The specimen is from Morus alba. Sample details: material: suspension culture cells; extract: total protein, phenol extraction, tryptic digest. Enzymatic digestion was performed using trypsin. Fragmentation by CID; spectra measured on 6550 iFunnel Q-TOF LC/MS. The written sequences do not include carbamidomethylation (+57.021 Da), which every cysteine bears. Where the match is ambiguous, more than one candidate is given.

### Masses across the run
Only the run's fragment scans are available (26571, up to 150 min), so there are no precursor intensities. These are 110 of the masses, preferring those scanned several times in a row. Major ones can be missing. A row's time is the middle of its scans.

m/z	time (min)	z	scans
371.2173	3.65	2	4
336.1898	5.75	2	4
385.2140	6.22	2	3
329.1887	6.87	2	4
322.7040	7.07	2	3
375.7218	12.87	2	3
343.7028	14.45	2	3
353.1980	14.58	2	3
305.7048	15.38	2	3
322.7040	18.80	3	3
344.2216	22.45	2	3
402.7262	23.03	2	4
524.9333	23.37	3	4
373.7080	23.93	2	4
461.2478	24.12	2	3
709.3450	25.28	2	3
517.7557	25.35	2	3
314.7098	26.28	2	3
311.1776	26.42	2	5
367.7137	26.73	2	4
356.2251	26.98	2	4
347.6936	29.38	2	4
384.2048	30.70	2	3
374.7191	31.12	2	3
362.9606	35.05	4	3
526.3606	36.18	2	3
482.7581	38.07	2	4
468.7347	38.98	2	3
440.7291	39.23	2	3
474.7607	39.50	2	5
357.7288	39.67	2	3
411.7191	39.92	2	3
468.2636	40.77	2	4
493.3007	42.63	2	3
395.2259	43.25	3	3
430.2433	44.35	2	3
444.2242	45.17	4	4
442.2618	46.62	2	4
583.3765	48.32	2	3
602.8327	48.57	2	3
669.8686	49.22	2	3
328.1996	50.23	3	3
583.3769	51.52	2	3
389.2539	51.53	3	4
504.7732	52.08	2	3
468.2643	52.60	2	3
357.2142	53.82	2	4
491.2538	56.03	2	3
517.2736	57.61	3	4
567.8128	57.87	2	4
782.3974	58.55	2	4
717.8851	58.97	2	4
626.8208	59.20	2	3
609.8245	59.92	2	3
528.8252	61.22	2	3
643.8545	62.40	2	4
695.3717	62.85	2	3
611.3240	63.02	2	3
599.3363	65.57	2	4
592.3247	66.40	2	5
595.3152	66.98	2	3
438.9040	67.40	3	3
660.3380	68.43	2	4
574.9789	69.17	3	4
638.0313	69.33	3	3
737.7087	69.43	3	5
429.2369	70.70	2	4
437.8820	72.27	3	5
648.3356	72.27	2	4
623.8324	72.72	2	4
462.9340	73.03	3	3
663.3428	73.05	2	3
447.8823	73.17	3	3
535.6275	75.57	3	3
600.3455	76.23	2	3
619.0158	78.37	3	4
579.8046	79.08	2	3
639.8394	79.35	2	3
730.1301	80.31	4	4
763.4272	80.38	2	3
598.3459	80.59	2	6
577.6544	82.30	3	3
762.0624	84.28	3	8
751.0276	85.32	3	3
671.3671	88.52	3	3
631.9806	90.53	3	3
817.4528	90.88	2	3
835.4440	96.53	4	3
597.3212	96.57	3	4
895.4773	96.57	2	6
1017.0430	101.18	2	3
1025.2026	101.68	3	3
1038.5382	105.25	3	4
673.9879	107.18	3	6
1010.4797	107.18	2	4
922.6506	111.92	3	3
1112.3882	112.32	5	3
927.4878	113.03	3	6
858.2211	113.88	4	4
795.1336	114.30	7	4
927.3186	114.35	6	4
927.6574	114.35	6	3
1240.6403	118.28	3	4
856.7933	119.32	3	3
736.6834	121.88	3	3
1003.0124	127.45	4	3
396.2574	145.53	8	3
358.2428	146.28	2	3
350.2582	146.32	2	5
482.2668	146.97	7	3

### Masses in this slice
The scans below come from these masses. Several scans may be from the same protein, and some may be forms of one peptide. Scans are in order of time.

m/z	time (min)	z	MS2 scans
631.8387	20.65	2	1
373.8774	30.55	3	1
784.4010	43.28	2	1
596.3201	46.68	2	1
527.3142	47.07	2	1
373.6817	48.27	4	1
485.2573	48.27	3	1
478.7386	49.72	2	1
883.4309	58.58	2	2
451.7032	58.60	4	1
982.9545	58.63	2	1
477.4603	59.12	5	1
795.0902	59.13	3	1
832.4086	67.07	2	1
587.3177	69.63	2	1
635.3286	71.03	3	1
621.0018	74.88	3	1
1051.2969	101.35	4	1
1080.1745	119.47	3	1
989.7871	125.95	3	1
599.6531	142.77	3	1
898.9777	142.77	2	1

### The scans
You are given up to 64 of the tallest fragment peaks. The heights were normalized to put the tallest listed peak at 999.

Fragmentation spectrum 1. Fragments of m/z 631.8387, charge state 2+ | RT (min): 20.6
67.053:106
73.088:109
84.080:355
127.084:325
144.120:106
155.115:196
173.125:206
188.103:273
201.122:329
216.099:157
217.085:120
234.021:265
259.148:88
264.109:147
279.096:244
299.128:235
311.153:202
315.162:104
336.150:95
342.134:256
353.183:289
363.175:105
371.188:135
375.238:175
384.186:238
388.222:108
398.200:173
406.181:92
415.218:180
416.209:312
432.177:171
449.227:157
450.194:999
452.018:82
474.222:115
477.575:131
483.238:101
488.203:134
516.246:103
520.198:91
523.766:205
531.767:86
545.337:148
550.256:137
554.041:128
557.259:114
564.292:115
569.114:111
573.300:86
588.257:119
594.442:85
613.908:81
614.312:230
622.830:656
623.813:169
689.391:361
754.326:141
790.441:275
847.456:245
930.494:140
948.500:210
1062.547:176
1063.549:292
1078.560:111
Ranked matches:
#1 VTNTGTGSAVTVR (99%)
Source protein: Pathogenesis-related protein P2 (L484_024568, W9RQU8, Morus notabilis)
Identified fragments: a2 at 173.125 | b2 at 201.122 | b3 at 315.162 | y3 at 375.238 | b4-18 at 398.200 | b4 at 416.209 | y11^2 at 531.767 | y5 at 545.337 | b6-17 at 557.259 | y12-18^2 at 573.300 | p-18^2 at 622.830 | y7 at 689.391 | y8 at 790.441 | y9 at 847.456 | y10-18 at 930.494 | y10 at 948.500 | y11 at 1062.547

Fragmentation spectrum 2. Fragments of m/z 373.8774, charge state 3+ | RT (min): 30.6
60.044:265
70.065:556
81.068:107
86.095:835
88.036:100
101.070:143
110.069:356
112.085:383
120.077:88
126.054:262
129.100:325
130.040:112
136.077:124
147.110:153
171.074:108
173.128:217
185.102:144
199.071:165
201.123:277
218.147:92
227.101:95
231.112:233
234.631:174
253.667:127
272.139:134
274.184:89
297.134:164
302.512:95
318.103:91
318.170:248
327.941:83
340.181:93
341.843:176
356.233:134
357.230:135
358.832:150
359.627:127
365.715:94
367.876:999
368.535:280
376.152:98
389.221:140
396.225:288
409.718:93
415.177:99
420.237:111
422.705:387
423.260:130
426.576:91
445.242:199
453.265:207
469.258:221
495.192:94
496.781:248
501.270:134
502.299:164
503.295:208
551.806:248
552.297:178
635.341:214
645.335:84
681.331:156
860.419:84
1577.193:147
Ranked matches:
#1 QSLRPDYIK (98%)
Source protein: RNA helicase (L484_027308, W9QUQ5, Morus notabilis)
Identified fragments: imm. S at 60.044 | imm. P at 70.065 | imm. L/I at 86.095 | a1 at 101.070 | imm. R-17 at 112.085 | y1-18 at 129.100 | imm. Y at 136.077 | y1 at 147.110 | b2-17 at 199.071 | b4-17^2 at 234.631 | y5^2 at 318.170 | b6-18^2 at 340.181 | p-18^3 at 367.876 | y6^2 at 396.225 | y3 at 423.260 | y5 at 635.341 | b7 at 860.419

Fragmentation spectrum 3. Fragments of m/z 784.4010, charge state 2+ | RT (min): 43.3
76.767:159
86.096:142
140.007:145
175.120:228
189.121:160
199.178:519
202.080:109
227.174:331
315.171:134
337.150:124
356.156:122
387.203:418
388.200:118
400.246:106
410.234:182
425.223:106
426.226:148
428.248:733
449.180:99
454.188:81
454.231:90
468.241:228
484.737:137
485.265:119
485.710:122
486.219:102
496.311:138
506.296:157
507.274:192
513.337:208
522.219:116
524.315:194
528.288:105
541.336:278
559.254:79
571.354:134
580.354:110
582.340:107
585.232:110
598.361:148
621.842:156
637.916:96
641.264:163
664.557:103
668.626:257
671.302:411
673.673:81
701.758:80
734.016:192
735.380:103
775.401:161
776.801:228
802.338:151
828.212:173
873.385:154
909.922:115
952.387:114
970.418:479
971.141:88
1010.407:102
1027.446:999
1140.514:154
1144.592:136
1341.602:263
Ranked matches:
#1 ILSNIGPADGAGDPDR (90%)
Source protein: Proteasomal ubiquitin receptor ADRM1 (L484_008205, W9RVF6, Morus notabilis)
Identified fragments: imm. L/I at 86.096 | y1 at 175.120 | a2 at 199.178 | internal-SN at 202.080 | b2 at 227.174 | y3 at 387.203 | b4-18 at 410.234 | b4 at 428.248 | y10^2 at 485.710 | a5 at 513.337 | b5-17 at 524.315 | b5 at 541.336 | y5 at 559.254 | b6-18 at 580.354 | b6 at 598.361 | y14^2 at 671.302 | y8 at 802.338 | y9 at 873.385 | y10 at 970.418 | y11-17 at 1010.407 | y11 at 1027.446 | y12 at 1140.514 | y14 at 1341.602

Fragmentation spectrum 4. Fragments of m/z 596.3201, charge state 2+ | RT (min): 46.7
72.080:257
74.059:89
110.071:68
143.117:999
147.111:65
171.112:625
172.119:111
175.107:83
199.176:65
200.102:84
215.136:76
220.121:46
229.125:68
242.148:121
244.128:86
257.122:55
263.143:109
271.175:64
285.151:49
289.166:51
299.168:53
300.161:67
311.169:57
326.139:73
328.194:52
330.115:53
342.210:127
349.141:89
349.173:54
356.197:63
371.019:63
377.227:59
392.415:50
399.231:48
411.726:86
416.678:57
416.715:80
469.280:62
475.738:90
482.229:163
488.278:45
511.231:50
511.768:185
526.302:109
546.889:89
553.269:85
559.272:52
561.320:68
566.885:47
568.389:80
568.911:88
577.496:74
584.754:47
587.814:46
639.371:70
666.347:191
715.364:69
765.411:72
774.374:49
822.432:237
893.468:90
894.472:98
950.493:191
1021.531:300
Ranked matches:
#1 AVAGAGVLAGYDK (99%)
Source protein: ADP/ATP translocase (L484_015275, W9RQZ1, Morus notabilis)
Identified fragments: imm. V at 72.080 | a2 at 143.117 | y1 at 147.111 | b2 at 171.112 | internal-AGA at 200.102 | b3 at 242.148 | y2-18 at 244.128 | internal-AGAG at 257.122 | a4 at 271.175 | b4 at 299.168 | y8^2 at 411.726 | y4 at 482.229 | b7 at 526.302 | y5 at 553.269 | p-17^2 at 587.814 | b8 at 639.371 | y6 at 666.347 | y7 at 765.411 | y8 at 822.432 | y9 at 893.468 | y9 isotope at 894.472 | y10 at 950.493 | y11 at 1021.531

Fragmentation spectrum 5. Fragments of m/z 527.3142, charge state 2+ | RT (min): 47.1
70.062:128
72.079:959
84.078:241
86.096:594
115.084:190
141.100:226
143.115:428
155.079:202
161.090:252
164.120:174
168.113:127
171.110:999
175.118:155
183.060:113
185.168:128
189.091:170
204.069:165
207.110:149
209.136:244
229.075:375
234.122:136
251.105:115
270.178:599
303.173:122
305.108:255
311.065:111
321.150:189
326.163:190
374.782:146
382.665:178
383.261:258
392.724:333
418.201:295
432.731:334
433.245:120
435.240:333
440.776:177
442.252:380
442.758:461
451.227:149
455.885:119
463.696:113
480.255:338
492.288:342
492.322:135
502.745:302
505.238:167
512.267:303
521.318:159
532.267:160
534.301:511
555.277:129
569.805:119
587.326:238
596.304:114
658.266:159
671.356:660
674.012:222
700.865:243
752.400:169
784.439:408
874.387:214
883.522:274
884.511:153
Ranked matches:
#1 AVVIHVPYR (99%)
Source protein: 40S ribosomal protein S7 (L484_019950, W9R7J6, Morus notabilis)
Identified fragments: imm. P at 70.062 | imm. V at 72.079 | imm. L/I at 86.096 | a2 at 143.115 | b2 at 171.110 | y1 at 175.118 | b3 at 270.178 | y2-17 at 321.150 | b4 at 383.261 | y6^2 at 392.724 | y3-17 at 418.201 | y3 at 435.240 | y7^2 at 442.252 | y4 at 534.301 | y5 at 671.356 | y6 at 784.439 | y7 at 883.522

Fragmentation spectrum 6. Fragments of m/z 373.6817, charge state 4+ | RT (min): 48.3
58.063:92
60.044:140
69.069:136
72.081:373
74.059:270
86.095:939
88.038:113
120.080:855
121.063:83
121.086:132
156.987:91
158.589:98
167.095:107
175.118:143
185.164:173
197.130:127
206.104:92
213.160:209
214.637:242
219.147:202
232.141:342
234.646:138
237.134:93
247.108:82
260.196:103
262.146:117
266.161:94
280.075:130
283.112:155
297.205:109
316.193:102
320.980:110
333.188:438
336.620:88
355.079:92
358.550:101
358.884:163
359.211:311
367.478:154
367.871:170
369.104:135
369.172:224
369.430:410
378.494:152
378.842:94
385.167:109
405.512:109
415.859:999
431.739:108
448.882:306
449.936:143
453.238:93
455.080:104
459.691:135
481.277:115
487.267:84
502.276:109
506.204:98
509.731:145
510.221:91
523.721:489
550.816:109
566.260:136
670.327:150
Ranked matches:
#1 FVIGGPHGDAGLTGR and a calcium ion in place of two protons (+37.947 Da), position not fixed by the fragments (90%)
Source protein: S-adenosylmethionine synthase (L484_025140, W9RAW2, Morus notabilis)
Identified fragments: imm. V at 72.081 | imm. T at 74.059 | imm. L/I at 86.095 | imm. F at 120.080 | y3^2 at 167.095 | y1 at 175.118 | internal-VI-28 at 185.164 | internal-VI at 213.160 | y4-18^2 at 214.637 | a2 at 219.147 | y2 at 232.141 | y3 at 333.188 | y13^3 at 415.859 | y14^3 at 448.882 | b9^2 at 459.691 | b11^2 at 523.721

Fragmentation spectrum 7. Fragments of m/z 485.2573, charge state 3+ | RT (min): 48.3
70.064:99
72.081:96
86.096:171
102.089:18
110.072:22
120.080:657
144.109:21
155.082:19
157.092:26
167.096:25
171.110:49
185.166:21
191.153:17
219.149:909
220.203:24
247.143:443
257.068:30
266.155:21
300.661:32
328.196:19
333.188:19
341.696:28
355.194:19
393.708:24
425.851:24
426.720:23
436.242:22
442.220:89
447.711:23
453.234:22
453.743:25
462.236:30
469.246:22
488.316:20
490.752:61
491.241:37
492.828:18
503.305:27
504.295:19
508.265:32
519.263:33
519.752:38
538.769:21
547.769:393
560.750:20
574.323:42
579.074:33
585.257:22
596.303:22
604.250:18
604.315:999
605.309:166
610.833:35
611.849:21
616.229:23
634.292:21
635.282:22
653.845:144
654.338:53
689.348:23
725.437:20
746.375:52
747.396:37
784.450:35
Ranked matches:
#1 FVIGGPHGDAGLTGR (99%)
Source protein: S-adenosylmethionine synthase (L484_025140, W9RAW2, Morus notabilis)
Identified fragments: imm. P at 70.064 | imm. V at 72.081 | imm. L/I at 86.096 | imm. H at 110.072 | imm. F at 120.080 | internal-GP at 155.082 | y3^2 at 167.096 | internal-IG at 171.110 | a2 at 219.149 | b2 at 247.143 | y3 at 333.188 | y9^2 at 442.220 | y10^2 at 490.752 | y11^2 at 519.263 | y12-18^2 at 538.769 | y12^2 at 547.769 | y6 at 574.323 | y13^2 at 604.315 | y14^2 at 653.845 | y7 at 689.348 | y8 at 746.375 | b8-18 at 747.396

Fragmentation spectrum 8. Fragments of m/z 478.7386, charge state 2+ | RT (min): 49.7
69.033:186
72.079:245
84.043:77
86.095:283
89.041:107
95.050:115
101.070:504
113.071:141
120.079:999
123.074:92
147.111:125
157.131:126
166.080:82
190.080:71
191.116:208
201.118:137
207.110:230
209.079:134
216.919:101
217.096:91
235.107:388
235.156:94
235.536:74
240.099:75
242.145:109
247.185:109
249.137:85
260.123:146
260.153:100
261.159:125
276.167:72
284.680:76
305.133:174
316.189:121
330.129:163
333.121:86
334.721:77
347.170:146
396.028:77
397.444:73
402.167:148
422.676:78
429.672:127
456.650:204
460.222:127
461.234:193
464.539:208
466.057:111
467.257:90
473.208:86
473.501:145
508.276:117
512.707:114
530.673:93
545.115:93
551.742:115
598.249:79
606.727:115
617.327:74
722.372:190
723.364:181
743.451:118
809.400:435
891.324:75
Ranked matches:
#1 FSDVDFVK (95%)
Source protein: Thioredoxin H2-2 (L484_001525, W9QE25, Morus notabilis)
Identified fragments: imm. V at 72.079 | imm. F at 120.079 | y1 at 147.111 | a2 at 207.110 | b2-18 at 217.096 | b2 at 235.107 | internal-DVD at 330.129 | internal-VDFV at 461.234 | y4 at 508.276 | y6 at 722.372 | y7 at 809.400

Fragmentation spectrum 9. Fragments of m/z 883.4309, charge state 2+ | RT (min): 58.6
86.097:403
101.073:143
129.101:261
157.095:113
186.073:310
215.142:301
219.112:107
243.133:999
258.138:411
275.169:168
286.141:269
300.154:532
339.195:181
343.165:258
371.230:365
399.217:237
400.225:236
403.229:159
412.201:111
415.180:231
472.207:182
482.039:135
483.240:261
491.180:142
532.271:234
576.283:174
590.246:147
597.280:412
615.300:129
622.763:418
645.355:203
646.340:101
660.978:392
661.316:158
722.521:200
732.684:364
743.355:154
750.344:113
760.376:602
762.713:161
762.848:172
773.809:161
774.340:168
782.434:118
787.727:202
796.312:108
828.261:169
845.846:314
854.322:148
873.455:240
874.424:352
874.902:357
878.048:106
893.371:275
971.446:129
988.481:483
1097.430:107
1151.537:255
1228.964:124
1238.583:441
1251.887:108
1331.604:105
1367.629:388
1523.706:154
Ranked matches:
#1 LEGVESYDIDIEQQK (99%)
Source protein: Copper transport protein ATOX1 (L484_018316, W9QGD7, Morus notabilis)
Identified fragments: imm. L/I at 86.097 | y1-18 at 129.101 | internal-GV at 157.095 | a2 at 215.142 | b2 at 243.133 | y2-17 at 258.138 | y2 at 275.169 | internal-EGV at 286.141 | b3 at 300.154 | a4 at 371.230 | b4 at 399.217 | y3 at 403.229 | internal-EGVE at 415.180 | y4 at 532.271 | y9^2 at 576.283 | b6-18 at 597.280 | b6 at 615.300 | y5 at 645.355 | y6-17 at 743.355 | y6 at 760.376 | y7 at 873.455 | p-18^2 at 874.424 | p-17^2 at 874.902 | b8 at 893.371 | y8-17 at 971.446 | y8 at 988.481 | y9 at 1151.537 | y10 at 1238.583 | y11 at 1367.629 | y13 at 1523.706

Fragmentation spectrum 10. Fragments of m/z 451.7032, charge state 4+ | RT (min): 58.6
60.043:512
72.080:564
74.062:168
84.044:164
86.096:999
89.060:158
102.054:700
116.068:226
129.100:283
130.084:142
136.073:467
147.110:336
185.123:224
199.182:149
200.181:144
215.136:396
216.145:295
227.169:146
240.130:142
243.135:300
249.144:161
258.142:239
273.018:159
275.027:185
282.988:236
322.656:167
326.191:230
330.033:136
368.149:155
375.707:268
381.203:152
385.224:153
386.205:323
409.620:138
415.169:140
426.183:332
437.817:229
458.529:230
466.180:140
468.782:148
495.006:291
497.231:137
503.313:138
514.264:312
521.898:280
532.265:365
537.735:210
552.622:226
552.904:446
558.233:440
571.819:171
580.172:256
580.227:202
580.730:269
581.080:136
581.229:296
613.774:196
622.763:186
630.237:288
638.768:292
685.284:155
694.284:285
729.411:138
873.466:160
Ranked matches:
#1 LEGVESYDIDIEQQK, carrying a calcium ion in place of two protons (+37.947 Da) at an undetermined site (40%)
Source protein: Copper transport protein ATOX1 (L484_018316, W9QGD7, Morus notabilis), if the peptide is right
Identified fragments: imm. S at 60.043 | imm. V at 72.080 | imm. E-18 at 84.044 | imm. L/I at 86.096 | imm. E at 102.054 | y1-18 at 129.100 | y1-17 at 130.084 | imm. Y at 136.073 | y1 at 147.110 | a2 at 215.136 | b2 at 243.135 | y2-17 at 258.142 | y3-17 at 386.205 | y4-18 at 514.264 | y4 at 532.265 | y10^2 at 638.768 | y11-18^2 at 694.284 | y7 at 873.466

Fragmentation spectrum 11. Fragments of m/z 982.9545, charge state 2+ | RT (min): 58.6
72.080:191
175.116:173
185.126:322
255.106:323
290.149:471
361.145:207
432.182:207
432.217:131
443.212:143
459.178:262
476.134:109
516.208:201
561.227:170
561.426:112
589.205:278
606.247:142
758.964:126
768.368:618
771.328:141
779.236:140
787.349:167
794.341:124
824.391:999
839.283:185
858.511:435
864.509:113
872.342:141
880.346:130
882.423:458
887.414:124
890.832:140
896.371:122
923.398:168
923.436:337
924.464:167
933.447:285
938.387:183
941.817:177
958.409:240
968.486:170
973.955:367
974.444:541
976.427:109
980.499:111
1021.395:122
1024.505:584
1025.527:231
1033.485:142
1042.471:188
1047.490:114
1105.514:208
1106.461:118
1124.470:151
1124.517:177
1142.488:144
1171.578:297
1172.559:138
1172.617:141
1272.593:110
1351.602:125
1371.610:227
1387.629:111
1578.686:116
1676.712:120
Ranked matches:
#1 FSTNENTFTVGGSYAVDR (90%)
Source protein: Mitochondrial outer membrane protein porin 2 (L484_009397, W9RIY9, Morus notabilis)
Identified fragments: imm. V at 72.080 | y1 at 175.116 | y2 at 290.149 | b4-18 at 432.182 | b5-18 at 561.227 | b7 at 794.341 | y8 at 824.391 | b8-18 at 923.398 | p-18^2 at 973.955 | p-17^2 at 974.444 | y10 at 1024.505 | b10-17 at 1124.470 | y11 at 1171.578

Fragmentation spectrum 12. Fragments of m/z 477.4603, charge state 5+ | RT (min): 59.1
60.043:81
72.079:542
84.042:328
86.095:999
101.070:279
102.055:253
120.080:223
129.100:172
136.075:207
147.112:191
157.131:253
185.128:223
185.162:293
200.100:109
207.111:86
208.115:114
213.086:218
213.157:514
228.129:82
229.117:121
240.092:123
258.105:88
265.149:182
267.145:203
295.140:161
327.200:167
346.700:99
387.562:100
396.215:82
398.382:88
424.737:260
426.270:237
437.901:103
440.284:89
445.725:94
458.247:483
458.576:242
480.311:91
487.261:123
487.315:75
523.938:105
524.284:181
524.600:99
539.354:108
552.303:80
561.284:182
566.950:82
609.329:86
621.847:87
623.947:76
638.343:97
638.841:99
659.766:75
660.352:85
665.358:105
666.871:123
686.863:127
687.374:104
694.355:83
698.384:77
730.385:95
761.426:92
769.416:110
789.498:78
Ranked matches:
#1 VLVNIEQQSPDIAQGVHGHLTK (99%)
Source protein: S-adenosylmethionine synthase (L484_025140, W9RAW2, Morus notabilis)
Identified fragments: imm. S at 60.043 | imm. V at 72.079 | imm. L/I at 86.095 | imm. Q at 101.070 | imm. E at 102.055 | y1 at 147.112 | internal-IA-28 at 157.131 | internal-IA at 185.128 | a2 at 185.162 | internal-PD at 213.086 | b2 at 213.157 | internal-DI at 229.117 | internal-EQ at 258.105 | internal-LVN at 327.200 | y6^2 at 346.700 | y11^3 at 387.562 | y8^2 at 424.737 | b4 at 426.270 | internal-LVNI at 440.284 | y13^3 at 458.247 | y14^3 at 487.261 | y10^2 at 524.284 | b5 at 539.354 | y12^2 at 638.343 | y12^2 isotope at 638.841 | y13^2 at 686.863 | y14^2 at 730.385

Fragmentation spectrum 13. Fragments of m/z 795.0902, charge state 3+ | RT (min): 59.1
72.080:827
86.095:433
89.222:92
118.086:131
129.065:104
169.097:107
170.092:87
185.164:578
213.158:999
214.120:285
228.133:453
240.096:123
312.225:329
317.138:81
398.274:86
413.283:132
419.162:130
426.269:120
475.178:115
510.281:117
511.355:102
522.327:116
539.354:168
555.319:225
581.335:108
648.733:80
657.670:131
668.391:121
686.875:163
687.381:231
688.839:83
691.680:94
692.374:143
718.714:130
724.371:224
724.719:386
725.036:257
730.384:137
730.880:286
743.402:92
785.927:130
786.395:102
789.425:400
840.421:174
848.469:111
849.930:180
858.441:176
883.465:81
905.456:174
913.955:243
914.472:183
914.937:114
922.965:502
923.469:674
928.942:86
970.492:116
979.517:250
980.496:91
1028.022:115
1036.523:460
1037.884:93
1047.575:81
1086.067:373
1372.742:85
The same neutral mass as scan 12, in a different charge state and at about the same time. Shared peaks include that scan's b2, b4, b5, y13^2 and y14^2.
Ranked matches:
#1 VLVNIEQQSPDIAQGVHGHLTK (90%)
Source protein: S-adenosylmethionine synthase (L484_025140, W9RAW2, Morus notabilis)
Identified fragments: imm. V at 72.080 | imm. L/I at 86.095 | a2 at 185.164 | b2 at 213.158 | internal-VN at 214.120 | internal-NI at 228.133 | b3 at 312.225 | a4 at 398.274 | b4 at 426.269 | a5 at 511.355 | b5-17 at 522.327 | b5 at 539.354 | y5 at 555.319 | b6 at 668.391 | y13^2 at 686.875 | y13^2 isotope at 687.381 | y6 at 692.374 | y20^3 at 724.371 | y14^2 at 730.384 | p-17^3 at 789.425 | y8 at 848.469 | y16-17^2 at 849.930 | y16^2 at 858.441 | y17-18^2 at 913.955 | y17^2 at 922.965 | y17^2 isotope at 923.469 | y18-18^2 at 970.492 | y18^2 at 979.517 | y19-17^2 at 1028.022 | y19^2 at 1036.523 | y10 at 1047.575 | y20^2 at 1086.067 | y13 at 1372.742

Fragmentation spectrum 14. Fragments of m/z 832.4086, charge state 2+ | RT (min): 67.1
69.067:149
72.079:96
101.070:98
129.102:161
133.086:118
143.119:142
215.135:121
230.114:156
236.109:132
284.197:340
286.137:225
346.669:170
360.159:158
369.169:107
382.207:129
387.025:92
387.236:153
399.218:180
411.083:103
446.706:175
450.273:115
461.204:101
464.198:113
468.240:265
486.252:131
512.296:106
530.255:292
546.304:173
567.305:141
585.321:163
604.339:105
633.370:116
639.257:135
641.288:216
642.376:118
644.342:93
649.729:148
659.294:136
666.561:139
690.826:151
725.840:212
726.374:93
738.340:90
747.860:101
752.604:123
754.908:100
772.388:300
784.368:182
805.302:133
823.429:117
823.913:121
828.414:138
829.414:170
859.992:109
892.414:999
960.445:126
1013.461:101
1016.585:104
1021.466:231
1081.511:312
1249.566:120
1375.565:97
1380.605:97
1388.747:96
Ranked matches:
#1 AVLMDLEPGTM(+15.99)DSIR (45%)
#2 AVLMDLEPGTM(+15.99)DSLR (45%)
Source protein: Tubulin beta chain (L484_023628, W9RGU1, Morus notabilis)
Identified fragments (best match): imm. V at 72.079 | a2 at 143.119 | b3 at 284.197 | internal-LMD at 360.159 | y8^2 at 446.706 | b5 at 530.255 | y6 at 738.340 | b7 at 772.388 | y8-64 at 828.414 | y8 at 892.414 | y9 at 1021.466 | y11 at 1249.566 | y12 at 1380.605

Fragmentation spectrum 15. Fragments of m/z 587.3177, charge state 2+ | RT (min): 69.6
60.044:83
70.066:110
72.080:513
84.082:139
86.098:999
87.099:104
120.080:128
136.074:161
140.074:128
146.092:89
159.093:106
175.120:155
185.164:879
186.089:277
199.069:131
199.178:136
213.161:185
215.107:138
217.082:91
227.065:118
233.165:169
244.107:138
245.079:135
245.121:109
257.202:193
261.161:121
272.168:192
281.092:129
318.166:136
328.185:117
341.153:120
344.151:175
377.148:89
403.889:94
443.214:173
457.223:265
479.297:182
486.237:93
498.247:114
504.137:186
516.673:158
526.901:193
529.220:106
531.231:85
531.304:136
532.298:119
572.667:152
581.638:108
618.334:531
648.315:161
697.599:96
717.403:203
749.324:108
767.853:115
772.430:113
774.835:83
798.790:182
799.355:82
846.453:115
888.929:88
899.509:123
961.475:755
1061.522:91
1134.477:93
Ranked matches:
#1 LVDEVSGWLR (99%)
Source protein: Putative carboxylesterase 6 (L484_002486, W9RTE1, Morus notabilis)
Identified fragments: imm. S at 60.044 | imm. V at 72.080 | imm. L/I at 86.098 | imm. W at 159.093 | y1 at 175.120 | a2 at 185.164 | b2 at 213.161 | internal-DE-28 at 217.082 | internal-DE-18 at 227.065 | internal-GW at 244.107 | internal-DE at 245.079 | b3 at 328.185 | internal-VDEV at 443.214 | b4 at 457.223 | y4 at 531.304 | y5 at 618.334 | y6 at 717.403 | y7 at 846.453 | y8 at 961.475

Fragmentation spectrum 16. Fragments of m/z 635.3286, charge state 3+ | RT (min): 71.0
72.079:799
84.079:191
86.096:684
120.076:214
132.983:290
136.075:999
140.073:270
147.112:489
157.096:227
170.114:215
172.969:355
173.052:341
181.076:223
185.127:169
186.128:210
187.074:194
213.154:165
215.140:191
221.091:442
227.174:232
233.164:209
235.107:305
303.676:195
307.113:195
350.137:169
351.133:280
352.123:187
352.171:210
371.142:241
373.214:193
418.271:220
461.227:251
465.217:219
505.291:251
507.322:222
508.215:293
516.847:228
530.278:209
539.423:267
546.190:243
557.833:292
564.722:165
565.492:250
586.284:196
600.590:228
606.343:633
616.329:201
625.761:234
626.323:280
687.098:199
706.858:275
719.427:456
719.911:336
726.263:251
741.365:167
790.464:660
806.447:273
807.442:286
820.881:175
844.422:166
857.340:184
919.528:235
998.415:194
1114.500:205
Ranked matches:
#1 FSVSTYSDAGVALTSTAVK (90%)
Source protein: Mitochondrial outer membrane protein porin 2 (L484_009397, W9RIY9, Morus notabilis)
Identified fragments: imm. V at 72.079 | imm. K-17 at 84.079 | imm. L/I at 86.096 | imm. Y at 136.075 | y1 at 147.112 | b2 at 235.107 | y6^2 at 303.676 | y5 at 505.291 | y6 at 606.343 | y7 at 719.427 | y8 at 790.464 | b11 at 1114.500

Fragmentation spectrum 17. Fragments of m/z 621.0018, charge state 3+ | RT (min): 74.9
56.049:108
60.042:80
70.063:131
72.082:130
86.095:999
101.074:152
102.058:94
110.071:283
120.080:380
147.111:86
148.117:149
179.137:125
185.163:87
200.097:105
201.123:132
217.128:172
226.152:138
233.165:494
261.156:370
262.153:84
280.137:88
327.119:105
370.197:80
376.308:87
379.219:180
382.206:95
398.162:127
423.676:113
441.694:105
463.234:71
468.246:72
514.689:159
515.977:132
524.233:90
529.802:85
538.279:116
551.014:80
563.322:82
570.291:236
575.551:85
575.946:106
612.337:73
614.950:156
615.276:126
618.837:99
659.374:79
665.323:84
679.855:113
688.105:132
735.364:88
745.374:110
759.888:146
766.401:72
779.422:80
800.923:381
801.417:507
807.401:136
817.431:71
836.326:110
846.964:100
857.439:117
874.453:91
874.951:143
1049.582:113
Ranked matches:
#1 IFLEDGHLIGVAQSYAK (99%)
Source protein: Aspartate aminotransferase (L484_010371, W9RZ69, Morus notabilis)
Identified fragments: imm. V at 72.082 | imm. L/I at 86.095 | imm. H at 110.071 | imm. F at 120.080 | y1 at 147.111 | y2-17 at 201.123 | a2 at 233.165 | b2 at 261.156 | b8^2 at 463.234 | y4 at 468.246 | y13^2 at 679.855 | y14-18^2 at 735.364 | y7 at 766.401 | y15^2 at 800.923 | y15^2 isotope at 801.417 | y16^2 at 874.453 | y16^2 isotope at 874.951 | y10 at 1049.582

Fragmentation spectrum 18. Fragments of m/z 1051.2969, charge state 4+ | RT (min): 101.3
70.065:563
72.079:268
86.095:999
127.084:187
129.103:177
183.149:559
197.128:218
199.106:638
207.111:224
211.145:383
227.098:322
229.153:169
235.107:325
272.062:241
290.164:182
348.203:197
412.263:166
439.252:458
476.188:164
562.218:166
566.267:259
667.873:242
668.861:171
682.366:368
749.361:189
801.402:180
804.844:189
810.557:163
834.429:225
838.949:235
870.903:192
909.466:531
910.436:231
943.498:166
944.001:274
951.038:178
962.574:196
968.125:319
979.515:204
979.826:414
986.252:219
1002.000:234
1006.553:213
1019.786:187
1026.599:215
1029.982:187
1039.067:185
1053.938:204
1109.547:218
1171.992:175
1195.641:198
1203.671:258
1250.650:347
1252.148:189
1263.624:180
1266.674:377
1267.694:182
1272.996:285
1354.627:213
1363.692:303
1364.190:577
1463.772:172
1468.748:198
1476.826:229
Ranked matches: unassigned

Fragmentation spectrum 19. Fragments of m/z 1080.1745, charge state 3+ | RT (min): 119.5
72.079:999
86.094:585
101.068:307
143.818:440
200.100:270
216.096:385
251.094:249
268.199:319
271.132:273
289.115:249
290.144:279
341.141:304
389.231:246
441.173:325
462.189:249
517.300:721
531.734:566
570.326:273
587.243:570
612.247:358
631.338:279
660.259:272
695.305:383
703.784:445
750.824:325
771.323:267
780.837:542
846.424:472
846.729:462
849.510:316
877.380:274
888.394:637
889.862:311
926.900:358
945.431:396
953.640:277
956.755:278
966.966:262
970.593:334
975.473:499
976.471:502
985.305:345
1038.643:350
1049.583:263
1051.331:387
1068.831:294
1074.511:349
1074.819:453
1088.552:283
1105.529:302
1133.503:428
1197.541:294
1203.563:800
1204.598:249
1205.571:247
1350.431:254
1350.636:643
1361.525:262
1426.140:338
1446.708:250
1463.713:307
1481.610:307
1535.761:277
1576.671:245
Ranked matches:
#1 DKDAEPT(+27.99)EFEESVAQAIFDLENTNQELK (20%)
#2 DKDAEPTEFEES(+27.99)VAQAIFDLENTNQELK (10%)
#3 (+27.99)-DKDAEPTEFEESVAQAIFDLENTNQELK (5%)
Source protein: 40S ribosomal protein S7 (L484_019950, W9R7J6, Morus notabilis), if the peptide is right
Identified fragments (best match): imm. V at 72.079 | imm. L/I at 86.094 | b3-18 at 341.141 | y4 at 517.300 | b10-17^2 at 587.243 | y5 at 631.338 | b11^2 at 660.259 | b12^2 at 703.784 | y7 at 846.424 | b16^2 at 888.394 | y8 at 975.473 | y8 isotope at 976.471 | p-17^3 at 1074.511 | y9 at 1088.552 | y10 at 1203.563 | y11 at 1350.636 | y12-17 at 1446.708 | y12 at 1463.713 | b14 at 1576.671

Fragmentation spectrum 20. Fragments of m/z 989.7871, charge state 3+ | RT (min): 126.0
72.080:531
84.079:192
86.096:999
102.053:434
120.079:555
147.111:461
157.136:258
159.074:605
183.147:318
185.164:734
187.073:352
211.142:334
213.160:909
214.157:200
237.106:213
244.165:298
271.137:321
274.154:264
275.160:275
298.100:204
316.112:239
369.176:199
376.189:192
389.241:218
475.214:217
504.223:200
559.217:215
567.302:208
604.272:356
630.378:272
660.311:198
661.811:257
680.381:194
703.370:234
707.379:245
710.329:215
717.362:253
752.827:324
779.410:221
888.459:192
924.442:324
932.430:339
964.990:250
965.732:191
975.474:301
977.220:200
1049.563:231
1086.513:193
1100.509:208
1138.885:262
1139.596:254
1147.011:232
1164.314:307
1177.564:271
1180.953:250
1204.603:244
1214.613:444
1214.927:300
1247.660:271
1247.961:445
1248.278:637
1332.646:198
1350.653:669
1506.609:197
Ranked matches:
#1 DAEPTEFEESVAQAIFDLENTNQELK (60%)
Source protein: 40S ribosomal protein S7 (L484_019950, W9R7J6, Morus notabilis), if the peptide is right
Identified fragments: imm. V at 72.080 | imm. L/I at 86.096 | imm. F at 120.079 | y1 at 147.111 | a2 at 159.074 | b2 at 187.073 | internal-AQA at 271.137 | b3-18 at 298.100 | b3 at 316.112 | internal-IFD at 376.189 | y3 at 389.241 | y8 at 975.474 | y11-18 at 1332.646 | y11 at 1350.653

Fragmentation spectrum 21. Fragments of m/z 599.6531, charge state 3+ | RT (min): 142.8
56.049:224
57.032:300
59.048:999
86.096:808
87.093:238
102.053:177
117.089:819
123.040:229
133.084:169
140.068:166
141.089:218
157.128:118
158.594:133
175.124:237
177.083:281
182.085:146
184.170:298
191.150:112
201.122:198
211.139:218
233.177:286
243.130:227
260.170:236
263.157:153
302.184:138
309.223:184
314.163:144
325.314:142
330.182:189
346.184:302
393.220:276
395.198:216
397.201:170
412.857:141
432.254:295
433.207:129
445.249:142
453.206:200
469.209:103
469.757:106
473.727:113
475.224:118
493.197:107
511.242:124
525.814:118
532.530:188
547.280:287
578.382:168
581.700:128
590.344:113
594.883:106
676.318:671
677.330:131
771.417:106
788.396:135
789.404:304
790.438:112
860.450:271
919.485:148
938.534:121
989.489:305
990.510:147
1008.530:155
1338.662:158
Ranked matches:
#1 FTVLSFLEALEDSVAR (90%)
Source protein: Proteasomal ubiquitin receptor ADRM1 (L484_008205, W9RVF6, Morus notabilis)
Identified fragments: imm. L/I at 86.096 | imm. E at 102.053 | b3-18 at 330.182 | y4 at 432.254 | y5 at 547.280 | y6 at 676.318 | y7 at 789.404 | b7-18 at 790.438 | y8 at 860.450 | b8-18 at 919.485 | y9 at 989.489 | b9-18 at 990.510 | b9 at 1008.530

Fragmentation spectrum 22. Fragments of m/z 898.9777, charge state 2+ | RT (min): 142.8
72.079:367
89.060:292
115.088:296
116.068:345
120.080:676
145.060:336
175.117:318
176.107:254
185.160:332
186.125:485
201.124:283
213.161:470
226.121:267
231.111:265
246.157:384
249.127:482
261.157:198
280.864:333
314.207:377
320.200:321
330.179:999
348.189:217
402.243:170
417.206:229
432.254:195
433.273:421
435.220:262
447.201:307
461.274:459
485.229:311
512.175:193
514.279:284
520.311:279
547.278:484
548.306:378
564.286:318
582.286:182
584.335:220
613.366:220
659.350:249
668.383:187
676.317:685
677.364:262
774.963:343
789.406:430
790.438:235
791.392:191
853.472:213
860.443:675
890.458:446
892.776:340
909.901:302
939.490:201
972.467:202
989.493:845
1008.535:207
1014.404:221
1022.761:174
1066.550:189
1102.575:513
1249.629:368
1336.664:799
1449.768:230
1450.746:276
The same neutral mass as scan 21, in a different charge state and at about the same time. Recurring here: that scan's b9, y4, y5, y6, y7, y8 and y9.
Ranked matches:
#1 FTVLSFLEALEDSVAR (99%)
Source protein: Proteasomal ubiquitin receptor ADRM1 (L484_008205, W9RVF6, Morus notabilis)
Identified fragments: imm. V at 72.079 | imm. F at 120.080 | y1 at 175.117 | internal-TV at 201.124 | internal-VL at 213.161 | b2-18 at 231.111 | y2 at 246.157 | b2 at 249.127 | internal-FL at 261.157 | internal-TVL at 314.207 | a3 at 320.200 | b3-18 at 330.179 | b3 at 348.189 | y4 at 432.254 | b4 at 461.274 | a5 at 520.311 | y5 at 547.278 | b5 at 548.306 | y6 at 676.317 | b6-18 at 677.364 | y7 at 789.406 | b7-18 at 790.438 | y8 at 860.443 | p-17^2 at 890.458 | y9-17 at 972.467 | y9 at 989.493 | b9 at 1008.535 | y10 at 1102.575 | y11 at 1249.629 | y12 at 1336.664 | y13 at 1449.768

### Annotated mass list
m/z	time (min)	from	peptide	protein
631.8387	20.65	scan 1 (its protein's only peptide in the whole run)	VTNTGTGSAVTVR	Pathogenesis-related protein P2 (W9RQU8) (rests on one peptide)
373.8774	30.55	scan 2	QSLRPDYIK	RNA helicase (W9QUQ5)
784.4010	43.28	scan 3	ILSNIGPADGAGDPDR	Proteasomal ubiquitin receptor ADRM1 (W9RVF6)
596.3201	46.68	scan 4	AVAGAGVLAGYDK	ADP/ATP translocase (W9RQZ1)
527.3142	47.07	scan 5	AVVIHVPYR	40S ribosomal protein S7 (W9R7J6)
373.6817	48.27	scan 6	FVIGGPHGDAGLTGR with a calcium ion in place of two protons (+37.947 Da) (unlocalised)	S-adenosylmethionine synthase (W9RAW2)
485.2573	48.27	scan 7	FVIGGPHGDAGLTGR	S-adenosylmethionine synthase (W9RAW2)
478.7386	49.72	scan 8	FSDVDFVK	Thioredoxin H2-2 (W9QE25)
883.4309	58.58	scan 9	LEGVESYDIDIEQQK	Copper transport protein ATOX1 (W9QGD7)
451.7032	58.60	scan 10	LEGVESYDIDIEQQK plus a calcium ion in place of two protons (+37.947 Da), site not determined (only a guess)	Copper transport protein ATOX1 (W9QGD7), if the peptide is right
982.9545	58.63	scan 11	FSTNENTFTVGGSYAVDR	Mitochondrial outer membrane protein porin 2 (W9RIY9)
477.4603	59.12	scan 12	VLVNIEQQSPDIAQGVHGHLTK	S-adenosylmethionine synthase (W9RAW2)
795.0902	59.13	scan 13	VLVNIEQQSPDIAQGVHGHLTK	S-adenosylmethionine synthase (W9RAW2)
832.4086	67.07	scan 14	AVLMDLEPGTM(+15.99)DSIR (I or L uncertain)	Tubulin beta chain (W9RGU1)
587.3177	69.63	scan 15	LVDEVSGWLR	Putative carboxylesterase 6 (W9RTE1)
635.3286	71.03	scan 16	FSVSTYSDAGVALTSTAVK	Mitochondrial outer membrane protein porin 2 (W9RIY9)
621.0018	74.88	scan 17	IFLEDGHLIGVAQSYAK	Aspartate aminotransferase (W9RZ69)
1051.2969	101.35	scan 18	unassigned	-
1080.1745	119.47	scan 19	DKDAEPT(+27.99)EFEESVAQAIFDLENTNQELK (only a guess)	40S ribosomal protein S7 (W9R7J6), if the peptide is right
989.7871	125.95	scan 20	DAEPTEFEESVAQAIFDLENTNQELK (uncertain)	40S ribosomal protein S7 (W9R7J6), if the peptide is right
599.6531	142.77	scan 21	FTVLSFLEALEDSVAR	Proteasomal ubiquitin receptor ADRM1 (W9RVF6)
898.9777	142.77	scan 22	FTVLSFLEALEDSVAR	Proteasomal ubiquitin receptor ADRM1 (W9RVF6)

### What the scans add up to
- Scans 3, 21 and 22: 2 peptides of Proteasomal ubiquitin receptor ADRM1 (L484_008205, W9RVF6, Morus notabilis). These scans cover residues 148-163 and 219-234 of its 262 residues.
- Scans 6, 7, 12 and 13: 2 peptides of S-adenosylmethionine synthase (L484_025140, W9RAW2, Morus notabilis). These scans cover residues 92-113 and 238-252 of its 393 residues.
- Scans 11 and 16: 2 peptides of Mitochondrial outer membrane protein porin 2 (L484_009397, W9RIY9, Morus notabilis). These scans cover residues 29-47 and 206-223 of its 276 residues.